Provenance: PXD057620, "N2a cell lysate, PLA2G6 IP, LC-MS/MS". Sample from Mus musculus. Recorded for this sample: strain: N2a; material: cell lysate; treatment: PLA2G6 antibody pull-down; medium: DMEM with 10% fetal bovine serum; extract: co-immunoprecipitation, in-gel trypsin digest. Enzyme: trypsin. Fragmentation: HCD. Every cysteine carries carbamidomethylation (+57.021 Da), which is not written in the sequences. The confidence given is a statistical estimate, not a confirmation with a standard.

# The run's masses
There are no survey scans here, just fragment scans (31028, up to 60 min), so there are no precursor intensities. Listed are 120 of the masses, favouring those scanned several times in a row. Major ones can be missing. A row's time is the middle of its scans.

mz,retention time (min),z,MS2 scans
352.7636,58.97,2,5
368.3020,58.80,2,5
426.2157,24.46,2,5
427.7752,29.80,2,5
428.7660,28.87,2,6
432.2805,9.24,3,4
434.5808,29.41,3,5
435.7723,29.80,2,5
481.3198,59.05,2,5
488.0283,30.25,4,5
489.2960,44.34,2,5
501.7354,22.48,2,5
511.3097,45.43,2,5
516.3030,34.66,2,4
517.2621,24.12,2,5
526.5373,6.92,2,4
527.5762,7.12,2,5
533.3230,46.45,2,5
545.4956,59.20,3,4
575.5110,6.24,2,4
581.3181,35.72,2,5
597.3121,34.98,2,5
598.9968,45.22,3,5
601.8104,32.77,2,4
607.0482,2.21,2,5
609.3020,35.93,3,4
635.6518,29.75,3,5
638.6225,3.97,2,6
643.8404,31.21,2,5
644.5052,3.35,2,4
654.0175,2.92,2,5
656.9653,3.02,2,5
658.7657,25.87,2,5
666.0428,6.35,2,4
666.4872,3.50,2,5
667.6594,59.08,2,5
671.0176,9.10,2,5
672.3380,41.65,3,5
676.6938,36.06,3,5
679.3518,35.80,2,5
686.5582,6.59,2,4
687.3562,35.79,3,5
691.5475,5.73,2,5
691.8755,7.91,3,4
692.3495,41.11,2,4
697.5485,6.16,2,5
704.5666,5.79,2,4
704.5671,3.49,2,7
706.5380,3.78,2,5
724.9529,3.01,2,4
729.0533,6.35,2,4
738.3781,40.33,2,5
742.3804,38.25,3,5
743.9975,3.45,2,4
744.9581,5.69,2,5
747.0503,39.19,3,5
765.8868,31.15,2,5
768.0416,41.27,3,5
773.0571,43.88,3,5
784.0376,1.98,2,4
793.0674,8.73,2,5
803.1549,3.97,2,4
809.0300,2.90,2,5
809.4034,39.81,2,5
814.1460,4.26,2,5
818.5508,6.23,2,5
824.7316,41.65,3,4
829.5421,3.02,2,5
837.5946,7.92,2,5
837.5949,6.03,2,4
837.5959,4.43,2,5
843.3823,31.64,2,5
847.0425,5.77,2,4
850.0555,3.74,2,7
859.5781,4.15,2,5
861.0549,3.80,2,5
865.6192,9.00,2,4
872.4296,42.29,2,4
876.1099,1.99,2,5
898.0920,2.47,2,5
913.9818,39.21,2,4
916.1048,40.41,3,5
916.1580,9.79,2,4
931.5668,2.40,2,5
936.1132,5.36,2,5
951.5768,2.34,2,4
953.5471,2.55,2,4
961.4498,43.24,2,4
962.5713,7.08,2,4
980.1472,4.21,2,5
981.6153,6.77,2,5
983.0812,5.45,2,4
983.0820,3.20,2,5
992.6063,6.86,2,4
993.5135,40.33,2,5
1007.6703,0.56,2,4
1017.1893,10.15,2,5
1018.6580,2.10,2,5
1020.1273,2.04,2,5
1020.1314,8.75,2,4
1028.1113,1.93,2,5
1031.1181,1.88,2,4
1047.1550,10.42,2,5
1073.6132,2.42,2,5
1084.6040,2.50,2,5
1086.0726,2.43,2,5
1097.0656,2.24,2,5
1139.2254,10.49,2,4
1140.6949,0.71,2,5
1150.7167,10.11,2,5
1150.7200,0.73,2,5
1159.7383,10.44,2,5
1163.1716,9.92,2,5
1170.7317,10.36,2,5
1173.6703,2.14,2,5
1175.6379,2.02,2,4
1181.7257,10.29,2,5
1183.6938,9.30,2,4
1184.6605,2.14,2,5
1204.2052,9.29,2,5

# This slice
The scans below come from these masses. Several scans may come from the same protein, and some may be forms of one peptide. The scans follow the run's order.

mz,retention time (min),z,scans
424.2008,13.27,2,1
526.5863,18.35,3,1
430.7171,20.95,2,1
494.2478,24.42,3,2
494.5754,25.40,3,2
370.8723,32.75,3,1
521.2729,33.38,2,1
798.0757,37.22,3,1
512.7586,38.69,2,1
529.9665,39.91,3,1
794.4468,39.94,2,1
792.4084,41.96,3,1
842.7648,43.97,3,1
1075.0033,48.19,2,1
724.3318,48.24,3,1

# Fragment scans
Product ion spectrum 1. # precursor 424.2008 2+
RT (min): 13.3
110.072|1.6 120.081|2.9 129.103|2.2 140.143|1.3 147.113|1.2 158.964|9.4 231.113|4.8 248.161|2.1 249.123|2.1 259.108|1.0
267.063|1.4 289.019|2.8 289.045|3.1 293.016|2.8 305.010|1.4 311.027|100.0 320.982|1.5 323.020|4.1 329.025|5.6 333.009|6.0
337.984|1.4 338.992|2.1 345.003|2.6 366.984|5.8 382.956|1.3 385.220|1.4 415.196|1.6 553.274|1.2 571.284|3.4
Best candidate: EFGEHTK
Reliability: 90%
Alternative assignments: none found
Assigned peaks:
Imm-H	110.072
Imm-F	120.081
y1-H2O	129.103
y1	147.113
y2	248.161
a2	249.123
b2-H2O	259.108
y3	385.220
precursor-H2O++	415.196
y5-H2O	553.274
y5	571.284

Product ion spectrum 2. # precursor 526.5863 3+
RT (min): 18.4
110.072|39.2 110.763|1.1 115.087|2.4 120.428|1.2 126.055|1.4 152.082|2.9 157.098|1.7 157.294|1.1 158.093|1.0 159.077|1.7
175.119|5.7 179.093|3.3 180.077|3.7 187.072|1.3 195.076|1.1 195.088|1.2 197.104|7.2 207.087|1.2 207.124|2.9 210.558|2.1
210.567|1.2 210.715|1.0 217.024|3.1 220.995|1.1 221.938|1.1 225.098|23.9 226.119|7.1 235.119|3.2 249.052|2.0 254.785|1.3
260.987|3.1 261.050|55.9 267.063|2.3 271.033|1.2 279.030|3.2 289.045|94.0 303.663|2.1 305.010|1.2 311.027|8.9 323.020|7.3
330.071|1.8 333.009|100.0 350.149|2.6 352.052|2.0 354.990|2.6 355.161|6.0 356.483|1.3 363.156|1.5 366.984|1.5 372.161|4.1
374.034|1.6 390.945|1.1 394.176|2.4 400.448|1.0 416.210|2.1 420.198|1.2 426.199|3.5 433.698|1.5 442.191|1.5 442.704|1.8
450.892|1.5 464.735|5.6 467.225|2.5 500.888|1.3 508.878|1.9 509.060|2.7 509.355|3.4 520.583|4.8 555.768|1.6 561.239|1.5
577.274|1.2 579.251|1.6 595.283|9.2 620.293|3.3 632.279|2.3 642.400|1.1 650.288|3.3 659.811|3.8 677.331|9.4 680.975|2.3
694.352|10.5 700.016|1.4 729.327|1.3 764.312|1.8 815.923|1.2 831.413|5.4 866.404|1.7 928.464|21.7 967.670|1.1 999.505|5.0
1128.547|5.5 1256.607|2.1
Best candidate: HSPQEAPHVQYER
Reliability: 99%
Alternative assignments: none found
Assigned peaks:
Imm-H	110.072
y1-NH3	158.093
y1	175.119
a2	197.104
b2-H2O	207.087
b2	225.098
internal-PQE	355.161
y6++	416.210
internal-PQEA	426.199
b8-H2O++	433.698
internal-SPQE	442.191
b8++	442.704
y7++	464.735
y3	467.225
precursor-H2O+++	520.583
y9-H2O++	555.768
b5-H2O	561.239
y4-H2O	577.274
b5	579.251
y4	595.283
y10-NH3++	620.293
b6-H2O	632.279
b6	650.288
y11++	677.331
y5	694.352
b7-H2O	729.327
y6	831.413
y7	928.464
y8	999.505
y9	1128.547
y10	1256.607

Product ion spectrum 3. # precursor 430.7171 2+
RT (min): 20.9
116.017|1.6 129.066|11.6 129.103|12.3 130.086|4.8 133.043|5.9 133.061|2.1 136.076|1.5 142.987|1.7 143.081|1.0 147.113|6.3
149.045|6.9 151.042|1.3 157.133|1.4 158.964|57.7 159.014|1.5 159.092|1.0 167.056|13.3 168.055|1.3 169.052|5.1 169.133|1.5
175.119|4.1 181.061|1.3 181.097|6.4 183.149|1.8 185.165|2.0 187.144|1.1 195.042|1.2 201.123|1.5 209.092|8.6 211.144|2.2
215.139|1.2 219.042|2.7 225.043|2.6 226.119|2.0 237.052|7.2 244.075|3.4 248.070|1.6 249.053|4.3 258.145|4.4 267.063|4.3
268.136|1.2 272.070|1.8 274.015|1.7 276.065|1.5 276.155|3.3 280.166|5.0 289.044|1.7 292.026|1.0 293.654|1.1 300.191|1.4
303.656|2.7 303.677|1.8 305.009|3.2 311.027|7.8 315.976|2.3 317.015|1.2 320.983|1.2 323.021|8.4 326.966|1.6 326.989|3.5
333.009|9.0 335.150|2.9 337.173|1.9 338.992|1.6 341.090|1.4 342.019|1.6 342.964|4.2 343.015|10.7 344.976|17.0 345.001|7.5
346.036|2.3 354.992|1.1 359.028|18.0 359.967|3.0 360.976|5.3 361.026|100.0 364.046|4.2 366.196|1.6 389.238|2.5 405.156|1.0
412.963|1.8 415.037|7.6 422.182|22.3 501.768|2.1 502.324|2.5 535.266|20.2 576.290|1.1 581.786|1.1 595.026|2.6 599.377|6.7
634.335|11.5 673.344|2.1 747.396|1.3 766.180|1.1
Best candidate: EPVLSCR
Reliability: 90%
Alternative assignments: none found
Assigned peaks:
Imm-C(cam)	133.043
y1	175.119
b2-H2O	209.092
y4++	268.136
y2	335.150
y6++	366.196
y3-NH3	405.156
y3	422.182
y4	535.266
y5	634.335

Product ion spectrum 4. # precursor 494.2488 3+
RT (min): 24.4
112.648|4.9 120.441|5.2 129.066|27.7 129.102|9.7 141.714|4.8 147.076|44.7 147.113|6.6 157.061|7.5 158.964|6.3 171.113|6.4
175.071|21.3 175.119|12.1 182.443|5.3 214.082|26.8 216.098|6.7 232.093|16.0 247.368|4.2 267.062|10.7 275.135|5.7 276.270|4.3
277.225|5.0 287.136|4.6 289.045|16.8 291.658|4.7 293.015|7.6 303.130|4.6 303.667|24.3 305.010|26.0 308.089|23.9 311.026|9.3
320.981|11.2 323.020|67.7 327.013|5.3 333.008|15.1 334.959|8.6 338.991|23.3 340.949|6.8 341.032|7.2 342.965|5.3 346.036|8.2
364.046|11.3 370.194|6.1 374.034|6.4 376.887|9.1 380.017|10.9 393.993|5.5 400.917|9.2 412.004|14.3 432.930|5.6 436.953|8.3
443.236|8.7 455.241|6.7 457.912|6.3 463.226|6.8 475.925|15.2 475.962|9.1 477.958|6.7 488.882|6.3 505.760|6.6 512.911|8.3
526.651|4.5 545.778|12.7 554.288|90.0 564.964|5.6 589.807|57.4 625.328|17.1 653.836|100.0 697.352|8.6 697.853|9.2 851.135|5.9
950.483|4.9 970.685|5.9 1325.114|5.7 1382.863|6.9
Best candidate: SSGAAPTYFRPNGR
Reliability: 99%
Alternative assignments: none found
Assigned peaks:
internal-GA	129.066
a2	147.076
b2-H2O	157.061
b2	175.071
y1	175.119
b3-H2O	214.082
internal-SGA	216.098
b3	232.093
a4	275.135
internal-SGAA	287.136
y5-NH3++	291.658
b4	303.130
y4	443.236
y7++	455.241
y8++	505.760
y9-NH3++	545.778
y9++	554.288
y10++	589.807
y11++	625.328
y12++	653.836
y13++	697.352
y13++ isotope	697.853

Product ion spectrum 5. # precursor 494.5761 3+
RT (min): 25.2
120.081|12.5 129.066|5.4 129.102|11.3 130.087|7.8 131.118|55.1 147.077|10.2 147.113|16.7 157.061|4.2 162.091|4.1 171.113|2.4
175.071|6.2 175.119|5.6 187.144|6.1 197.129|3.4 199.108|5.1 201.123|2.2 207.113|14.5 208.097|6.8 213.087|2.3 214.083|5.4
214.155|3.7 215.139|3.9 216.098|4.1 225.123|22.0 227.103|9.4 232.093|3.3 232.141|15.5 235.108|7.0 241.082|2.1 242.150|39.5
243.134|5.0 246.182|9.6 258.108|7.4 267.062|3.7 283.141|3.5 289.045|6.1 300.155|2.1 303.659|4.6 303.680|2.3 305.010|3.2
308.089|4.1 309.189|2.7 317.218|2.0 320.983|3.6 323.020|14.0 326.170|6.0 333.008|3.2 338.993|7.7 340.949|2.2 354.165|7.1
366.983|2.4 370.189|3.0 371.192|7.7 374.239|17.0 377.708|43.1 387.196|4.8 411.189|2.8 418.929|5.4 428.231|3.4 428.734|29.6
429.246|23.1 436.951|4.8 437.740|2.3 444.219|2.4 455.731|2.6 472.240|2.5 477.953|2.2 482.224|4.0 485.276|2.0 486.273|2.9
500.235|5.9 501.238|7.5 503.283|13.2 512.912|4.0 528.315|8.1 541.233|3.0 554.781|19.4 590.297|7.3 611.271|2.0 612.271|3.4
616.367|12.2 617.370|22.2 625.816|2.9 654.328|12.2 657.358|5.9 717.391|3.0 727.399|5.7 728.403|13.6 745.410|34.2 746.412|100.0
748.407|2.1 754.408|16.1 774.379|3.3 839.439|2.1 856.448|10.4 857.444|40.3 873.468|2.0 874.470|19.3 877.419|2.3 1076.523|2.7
Relative to scan 4, this peptide measures about 0.98 Da heavier. Shared peaks include scan 4's b2, b3 and y1. Moved by the same mass, divided by the ion's charge: scan 4's y4 to 444.219, y7++ to 455.731, y9++ to 554.781, y10++ to 590.297, y11++ to 625.816.
Best candidate: SSGAAPTYFRPN(+0.98)GR
Reliability: 85%
Alternative assignments: none found
Assigned peaks:
Imm-F	120.081
a2	147.077
b2-H2O	157.061
b2	175.071
y1	175.119
b3-H2O	214.083
b3	232.093
y2	232.141
y4	444.219
y7++	455.731
y9++	554.781
y10++	590.297
y11++	625.816
y12++	654.328

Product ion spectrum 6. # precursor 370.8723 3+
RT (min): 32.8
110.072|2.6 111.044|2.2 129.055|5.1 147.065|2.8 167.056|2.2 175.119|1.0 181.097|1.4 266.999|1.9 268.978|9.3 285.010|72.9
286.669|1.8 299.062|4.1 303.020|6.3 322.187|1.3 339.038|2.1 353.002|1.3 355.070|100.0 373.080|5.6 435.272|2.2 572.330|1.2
Best candidate: QPAELHLFR
Reliability: 90%
Alternative assignments: none found
Assigned peaks:
Imm-H	110.072
y1	175.119
y4++	286.669
y2	322.187
y3	435.272
y4	572.330

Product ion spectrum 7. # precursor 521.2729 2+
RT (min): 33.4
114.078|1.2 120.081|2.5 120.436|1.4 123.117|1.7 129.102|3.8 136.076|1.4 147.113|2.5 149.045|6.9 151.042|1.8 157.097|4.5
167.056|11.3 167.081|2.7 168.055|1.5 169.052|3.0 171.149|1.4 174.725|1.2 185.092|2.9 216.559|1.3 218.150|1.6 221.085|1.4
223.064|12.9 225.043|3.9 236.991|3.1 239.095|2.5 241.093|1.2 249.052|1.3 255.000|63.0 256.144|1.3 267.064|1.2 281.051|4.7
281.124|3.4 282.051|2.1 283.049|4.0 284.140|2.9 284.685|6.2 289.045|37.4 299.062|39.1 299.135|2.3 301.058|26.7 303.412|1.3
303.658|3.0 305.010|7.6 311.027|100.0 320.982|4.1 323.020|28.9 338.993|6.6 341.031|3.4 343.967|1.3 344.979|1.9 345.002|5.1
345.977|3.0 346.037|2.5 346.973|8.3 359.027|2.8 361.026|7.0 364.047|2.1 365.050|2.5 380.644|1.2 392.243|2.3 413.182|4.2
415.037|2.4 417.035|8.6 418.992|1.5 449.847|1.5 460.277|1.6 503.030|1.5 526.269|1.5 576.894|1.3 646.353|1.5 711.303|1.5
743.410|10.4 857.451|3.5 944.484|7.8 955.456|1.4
Best candidate: PSNPWELAK
Reliability: 90%
Alternative assignments: none found
Assigned peaks:
y1-H2O	129.102
y1	147.113
a2	157.097
b2-H2O	167.081
b2	185.092
y2	218.150
b3-H2O	281.124
b3	299.135
y4	460.277
y5	646.353
b6	711.303
y6	743.410
y7	857.451
y8	944.484

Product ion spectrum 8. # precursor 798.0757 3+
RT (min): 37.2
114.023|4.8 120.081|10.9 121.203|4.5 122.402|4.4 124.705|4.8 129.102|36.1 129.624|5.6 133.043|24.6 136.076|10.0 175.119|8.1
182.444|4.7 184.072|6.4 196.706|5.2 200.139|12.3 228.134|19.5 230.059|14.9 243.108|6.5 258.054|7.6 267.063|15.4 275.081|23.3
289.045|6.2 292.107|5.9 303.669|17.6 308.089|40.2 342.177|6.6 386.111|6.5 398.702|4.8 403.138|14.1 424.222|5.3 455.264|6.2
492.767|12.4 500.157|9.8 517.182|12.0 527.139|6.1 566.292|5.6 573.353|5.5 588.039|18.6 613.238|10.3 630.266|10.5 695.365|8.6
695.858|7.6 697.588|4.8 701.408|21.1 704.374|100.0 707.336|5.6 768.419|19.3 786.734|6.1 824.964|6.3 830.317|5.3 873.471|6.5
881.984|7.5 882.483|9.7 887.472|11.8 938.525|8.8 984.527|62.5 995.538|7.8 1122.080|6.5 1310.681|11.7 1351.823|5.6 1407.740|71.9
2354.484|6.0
Best candidate: CNQNINLKPPTQPADQLVWR
Reliability: 99%
Alternative assignments: none found
Assigned peaks:
a1	133.043
y1	175.119
internal-NI-CO	200.139
internal-NI	228.134
internal-NQ	243.108
b2-NH3	258.054
b2	275.081
internal-NIN	342.177
b3-NH3	386.111
b3	403.138
internal-PPTQ	424.222
internal-NINL	455.264
y8++	492.767
b4-NH3	500.157
b4	517.182
y4	573.353
b5-NH3	613.238
b5	630.266
y12-H2O++	695.365
y5	701.408
y12++	704.374
y13++	768.419
y14++	824.964
y15-NH3++	873.471
y15++	881.984
y15++ isotope	882.483
y7	887.472
y16++	938.525
y8	984.527
y17++	995.538
y11	1310.681
y12	1407.740

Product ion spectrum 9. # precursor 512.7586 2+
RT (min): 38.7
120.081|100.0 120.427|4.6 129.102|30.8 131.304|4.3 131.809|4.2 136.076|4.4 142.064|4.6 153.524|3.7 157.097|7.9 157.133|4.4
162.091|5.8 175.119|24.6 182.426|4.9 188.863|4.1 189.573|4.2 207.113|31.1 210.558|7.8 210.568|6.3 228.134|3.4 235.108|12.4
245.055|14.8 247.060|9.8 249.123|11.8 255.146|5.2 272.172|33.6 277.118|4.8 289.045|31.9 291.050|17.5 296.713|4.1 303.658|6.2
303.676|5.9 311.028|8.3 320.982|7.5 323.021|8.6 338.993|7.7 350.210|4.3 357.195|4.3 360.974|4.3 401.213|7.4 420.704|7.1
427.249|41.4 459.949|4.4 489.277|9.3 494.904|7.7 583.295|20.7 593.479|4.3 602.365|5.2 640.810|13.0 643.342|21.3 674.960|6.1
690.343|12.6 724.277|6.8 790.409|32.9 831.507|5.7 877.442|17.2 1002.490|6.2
Best candidate: FSFEIEPR
Reliability: 99%
Alternative assignments: none found
Assigned peaks:
Imm-F	120.081
y1	175.119
a2	207.113
b2	235.108
internal-FE-CO	249.123
y2-NH3	255.146
y2	272.172
internal-FE	277.118
y3	401.213
y5	643.342
y6	790.409
y7	877.442

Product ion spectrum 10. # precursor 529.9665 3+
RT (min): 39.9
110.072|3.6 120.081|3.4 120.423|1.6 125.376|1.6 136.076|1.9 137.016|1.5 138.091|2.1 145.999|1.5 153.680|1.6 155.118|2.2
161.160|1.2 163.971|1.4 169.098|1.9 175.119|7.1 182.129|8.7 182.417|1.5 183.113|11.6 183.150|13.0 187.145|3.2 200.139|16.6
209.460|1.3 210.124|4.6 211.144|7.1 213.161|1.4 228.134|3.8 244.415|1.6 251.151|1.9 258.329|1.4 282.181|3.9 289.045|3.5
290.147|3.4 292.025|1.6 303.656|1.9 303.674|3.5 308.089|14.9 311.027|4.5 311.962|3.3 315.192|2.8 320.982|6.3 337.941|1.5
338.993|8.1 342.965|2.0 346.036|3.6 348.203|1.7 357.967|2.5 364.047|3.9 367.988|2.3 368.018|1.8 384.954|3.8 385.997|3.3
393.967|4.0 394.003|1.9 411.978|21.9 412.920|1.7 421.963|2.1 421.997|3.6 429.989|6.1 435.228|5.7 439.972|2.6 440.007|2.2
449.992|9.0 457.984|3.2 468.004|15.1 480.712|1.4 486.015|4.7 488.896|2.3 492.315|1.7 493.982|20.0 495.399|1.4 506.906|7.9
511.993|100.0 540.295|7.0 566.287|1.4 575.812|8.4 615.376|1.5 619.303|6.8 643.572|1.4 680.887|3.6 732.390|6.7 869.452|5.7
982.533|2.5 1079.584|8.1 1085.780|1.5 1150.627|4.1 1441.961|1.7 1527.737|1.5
Best candidate: QVPIAPLHLSLEDR
Reliability: 99%
Alternative assignments: none found
Assigned peaks:
Imm-H	110.072
y1	175.119
a2	200.139
b2-H2O	210.124
b2	228.134
internal-PIA	282.181
y2	290.147
internal-PLH	348.203
y7++	435.228
internal-PIAPL	492.315
y9++	540.295
y10++	575.812
y5	619.303
y12++	680.887
y6	732.390
y7	869.452
y8	982.533
y9	1079.584
y10	1150.627

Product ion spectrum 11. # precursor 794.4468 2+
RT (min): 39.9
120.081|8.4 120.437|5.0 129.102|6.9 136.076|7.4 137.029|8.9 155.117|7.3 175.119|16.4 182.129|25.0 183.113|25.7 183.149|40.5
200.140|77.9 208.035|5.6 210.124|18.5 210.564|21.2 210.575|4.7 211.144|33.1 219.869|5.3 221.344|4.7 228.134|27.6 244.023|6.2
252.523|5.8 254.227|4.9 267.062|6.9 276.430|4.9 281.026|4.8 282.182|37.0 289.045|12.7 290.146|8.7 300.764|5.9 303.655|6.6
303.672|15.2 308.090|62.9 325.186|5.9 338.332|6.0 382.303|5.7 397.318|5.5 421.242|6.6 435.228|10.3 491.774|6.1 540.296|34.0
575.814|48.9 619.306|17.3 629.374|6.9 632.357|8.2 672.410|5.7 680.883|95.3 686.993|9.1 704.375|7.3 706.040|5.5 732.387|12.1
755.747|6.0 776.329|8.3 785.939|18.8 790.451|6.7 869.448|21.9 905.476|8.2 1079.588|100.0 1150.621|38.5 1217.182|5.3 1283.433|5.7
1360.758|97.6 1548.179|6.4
The same neutral mass as scan 10, in a different charge state and at about the same time. The peaks in common include that scan's y6, y7, y7++, y9, y9++, y10, y10++ and y12++.
Best candidate: QVPIAPLHLSLEDR
Reliability: 99%
Alternative assignments: none found
Assigned peaks:
y1	175.119
internal-PI-CO	183.149
a2	200.140
b2-H2O	210.124
internal-PI	211.144
b2	228.134
internal-PIA	282.182
y2	290.146
b3	325.186
b4-NH3	421.242
y7++	435.228
y8++	491.774
y9++	540.296
y10++	575.814
y5	619.306
internal-PIAPLH	629.374
y11++	632.357
y12++	680.883
y6	732.387
precursor-NH3++	785.939
y7	869.448
y9	1079.588
y10	1150.621
y12	1360.758

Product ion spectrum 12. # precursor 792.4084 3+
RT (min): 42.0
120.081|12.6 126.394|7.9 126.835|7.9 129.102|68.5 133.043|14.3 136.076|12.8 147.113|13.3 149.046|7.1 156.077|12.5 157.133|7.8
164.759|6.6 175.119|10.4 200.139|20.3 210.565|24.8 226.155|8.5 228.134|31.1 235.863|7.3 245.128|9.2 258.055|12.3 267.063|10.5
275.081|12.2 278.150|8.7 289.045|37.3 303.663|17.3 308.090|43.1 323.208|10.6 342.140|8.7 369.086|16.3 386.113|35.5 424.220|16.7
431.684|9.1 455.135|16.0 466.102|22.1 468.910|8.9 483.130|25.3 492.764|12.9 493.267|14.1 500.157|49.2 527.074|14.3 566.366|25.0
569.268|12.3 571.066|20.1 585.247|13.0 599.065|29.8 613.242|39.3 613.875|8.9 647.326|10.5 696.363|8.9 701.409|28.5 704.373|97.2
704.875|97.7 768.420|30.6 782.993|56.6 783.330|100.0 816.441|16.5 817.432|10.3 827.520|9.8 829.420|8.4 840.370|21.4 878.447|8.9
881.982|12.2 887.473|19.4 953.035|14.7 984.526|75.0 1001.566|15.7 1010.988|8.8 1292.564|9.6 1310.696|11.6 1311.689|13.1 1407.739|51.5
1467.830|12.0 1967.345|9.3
Best candidate: CNQ(-17.03)NINLKPPTQPADQLVWR
Reliability: 35%
Alternative assignments: none found
Assigned peaks:
a1	133.043
y1	175.119
b2-NH3	258.055
b2	275.081
internal-KPP	323.208
b3-NH3	369.086
b3	386.113
internal-PPTQ	424.220
b4-NH3	483.130
y8++	492.764
y8++ isotope	493.267
b4	500.157
a5	585.247
b5	613.242
y5	701.409
y12++	704.373
y12++ isotope	704.875
y13++	768.420
y6	816.441
b7	840.370
y15++	881.982
y7	887.473
y8	984.526
y11	1310.696
y11 isotope	1311.689
y12	1407.739

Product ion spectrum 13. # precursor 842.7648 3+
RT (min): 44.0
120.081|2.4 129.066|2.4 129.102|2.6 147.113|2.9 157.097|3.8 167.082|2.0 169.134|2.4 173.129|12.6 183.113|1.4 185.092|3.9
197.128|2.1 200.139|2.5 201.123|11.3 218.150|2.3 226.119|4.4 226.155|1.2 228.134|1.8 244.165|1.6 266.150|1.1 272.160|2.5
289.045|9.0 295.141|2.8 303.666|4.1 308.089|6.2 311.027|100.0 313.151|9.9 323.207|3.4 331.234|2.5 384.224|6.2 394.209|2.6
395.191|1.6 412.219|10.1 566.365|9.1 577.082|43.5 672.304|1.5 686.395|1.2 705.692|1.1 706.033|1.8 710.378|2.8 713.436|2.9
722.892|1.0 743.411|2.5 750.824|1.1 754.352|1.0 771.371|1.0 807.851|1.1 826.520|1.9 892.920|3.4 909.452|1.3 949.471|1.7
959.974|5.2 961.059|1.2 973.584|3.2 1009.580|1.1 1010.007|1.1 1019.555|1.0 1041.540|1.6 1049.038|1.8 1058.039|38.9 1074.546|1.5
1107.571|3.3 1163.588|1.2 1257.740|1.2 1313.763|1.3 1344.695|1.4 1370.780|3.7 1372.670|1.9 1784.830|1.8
Against scan 7, the neutral mass is about 1484.74 Da heavier. Recurring here: scan 7's y1, y2 and y6.
Best candidate: SPQVPVTCVDVFRPSNPWELAK
Reliability: 99%
Alternative assignments: none found
Assigned peaks:
Imm-F	120.081
y1-H2O	129.102
y1	147.113
a2	157.097
b2-H2O	167.082
b2	185.092
y2-H2O	200.139
y2-NH3	201.123
y2	218.150
b3-H2O	295.141
b3	313.151
y3	331.234
a4	384.224
b4-H2O	394.209
b4-NH3	395.191
b4	412.219
internal-PVTCVD	672.304
y6	743.411
y15++	909.452
y16++	959.974
y9	1041.540
y18-H2O++	1049.038
y18++	1058.039
y19++	1107.571
y11	1344.695

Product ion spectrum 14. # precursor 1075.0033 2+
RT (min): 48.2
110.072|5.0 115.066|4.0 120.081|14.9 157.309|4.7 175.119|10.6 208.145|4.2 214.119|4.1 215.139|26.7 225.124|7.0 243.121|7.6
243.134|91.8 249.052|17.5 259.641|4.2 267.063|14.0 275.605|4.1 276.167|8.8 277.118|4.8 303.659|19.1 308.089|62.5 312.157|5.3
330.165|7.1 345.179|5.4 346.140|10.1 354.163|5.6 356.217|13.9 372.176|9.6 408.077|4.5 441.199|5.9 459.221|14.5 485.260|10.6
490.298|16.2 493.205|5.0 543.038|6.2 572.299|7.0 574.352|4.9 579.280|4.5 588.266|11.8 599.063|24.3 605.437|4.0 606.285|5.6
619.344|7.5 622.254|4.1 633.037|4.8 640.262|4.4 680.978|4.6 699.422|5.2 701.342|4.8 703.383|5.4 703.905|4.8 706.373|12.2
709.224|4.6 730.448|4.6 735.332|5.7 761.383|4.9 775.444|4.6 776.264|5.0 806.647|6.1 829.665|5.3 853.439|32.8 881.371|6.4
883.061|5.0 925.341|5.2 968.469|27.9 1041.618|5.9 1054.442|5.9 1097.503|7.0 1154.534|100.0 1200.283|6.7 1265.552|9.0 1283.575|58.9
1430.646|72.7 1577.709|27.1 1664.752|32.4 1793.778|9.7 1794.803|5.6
Best candidate: IEIESFFEGEDFSETLTR
Reliability: 99%
Alternative assignments: none found
Assigned peaks:
Imm-F	120.081
y1	175.119
a2	215.139
b2-H2O	225.124
b2	243.134
y2	276.167
internal-FE	277.118
internal-IES-H2O	312.157
internal-IES	330.165
b3	356.217
internal-EIE	372.176
b4	485.260
y4	490.298
y5	619.344
y6	706.373
y7	853.439
y8	968.469
y9	1097.503
y10	1154.534
y11	1283.575
y12	1430.646
y13	1577.709
y14	1664.752
y15	1793.778

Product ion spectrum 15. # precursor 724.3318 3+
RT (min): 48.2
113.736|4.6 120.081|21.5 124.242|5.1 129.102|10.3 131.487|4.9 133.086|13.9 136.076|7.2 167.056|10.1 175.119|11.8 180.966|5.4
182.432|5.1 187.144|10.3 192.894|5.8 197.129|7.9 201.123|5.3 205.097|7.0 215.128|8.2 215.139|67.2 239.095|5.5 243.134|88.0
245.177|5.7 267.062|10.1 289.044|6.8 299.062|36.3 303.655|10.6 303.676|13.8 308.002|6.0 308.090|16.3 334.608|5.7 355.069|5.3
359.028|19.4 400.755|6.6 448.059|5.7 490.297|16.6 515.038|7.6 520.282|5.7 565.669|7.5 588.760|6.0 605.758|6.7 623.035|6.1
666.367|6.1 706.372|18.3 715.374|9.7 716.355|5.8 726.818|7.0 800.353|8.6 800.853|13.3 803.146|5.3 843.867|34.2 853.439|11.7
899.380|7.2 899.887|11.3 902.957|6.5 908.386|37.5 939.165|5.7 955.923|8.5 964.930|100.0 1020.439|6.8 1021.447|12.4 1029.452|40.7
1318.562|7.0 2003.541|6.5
Against scan 14, this peptide measures about 21.98 Da heavier. Shared peaks include scan 14's b2, y1, y4, y6 and y7.
Best candidate: IEIESFFEGEDFSETLTR with a sodium ion in place of a proton (+21.982 Da) (unlocalised)
Reliability: 90%
Alternative assignments: none found
Assigned peaks:
Imm-F	120.081
y1	175.119
a2	215.139
b2	243.134
y4	490.297
y10++	588.760
y6	706.372
y12++	726.818
y13++	800.353
y13++ isotope	800.853
y14++	843.867
y7	853.439
y15-H2O++	899.380
y15-H2O++ isotope	899.887
y15++	908.386
y16-H2O++	955.923
y16++	964.930
y17-H2O++	1020.439
y17++	1029.452

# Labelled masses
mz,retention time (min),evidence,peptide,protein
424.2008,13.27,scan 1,EFGEHTK,Pla2g6
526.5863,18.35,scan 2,HSPQEAPHVQYER,Cntfr
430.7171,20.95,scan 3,EPVLSCR,Cntfr
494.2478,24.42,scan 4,SSGAAPTYFRPNGR,Pla2g6
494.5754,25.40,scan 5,SSGAAPTYFRPN(+0.98)GR,Pla2g6
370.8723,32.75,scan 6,QPAELHLFR,Pla2g6
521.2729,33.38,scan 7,PSNPWELAK,Pla2g6
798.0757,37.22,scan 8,CNQNINLKPPTQPADQLVWR,Pla2g6
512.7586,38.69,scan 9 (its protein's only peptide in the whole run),FSFEIEPR,Tro (rests on one peptide)
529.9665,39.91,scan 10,QVPIAPLHLSLEDR,Mprip
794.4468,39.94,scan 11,QVPIAPLHLSLEDR,Mprip
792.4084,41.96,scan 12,CNQ(-17.03)NINLKPPTQPADQLVWR (only a guess),"Pla2g6, if the peptide is right"
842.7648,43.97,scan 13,SPQVPVTCVDVFRPSNPWELAK,Pla2g6
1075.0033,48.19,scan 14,IEIESFFEGEDFSETLTR,Hspa5
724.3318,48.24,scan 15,"IEIESFFEGEDFSETLTR plus a sodium ion in place of a proton (+21.982 Da), site not determined",Hspa5

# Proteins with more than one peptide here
- Scans 1, 4, 5, 6, 7, 8 and 13: 6 peptides of 85/88 kDa calcium-independent phospholipase A2 (Pla2g6, P97819). These scans cover residues 568-574, 593-601, 614-633, 637-650 and 699-720 of its 807 residues. Scan 12 may belong here too.
- Scans 2 and 3: 2 peptides of Ciliary neurotrophic factor receptor subunit alpha (Cntfr, O88507). These scans cover residues 25-37 and 111-117 of its 372 residues.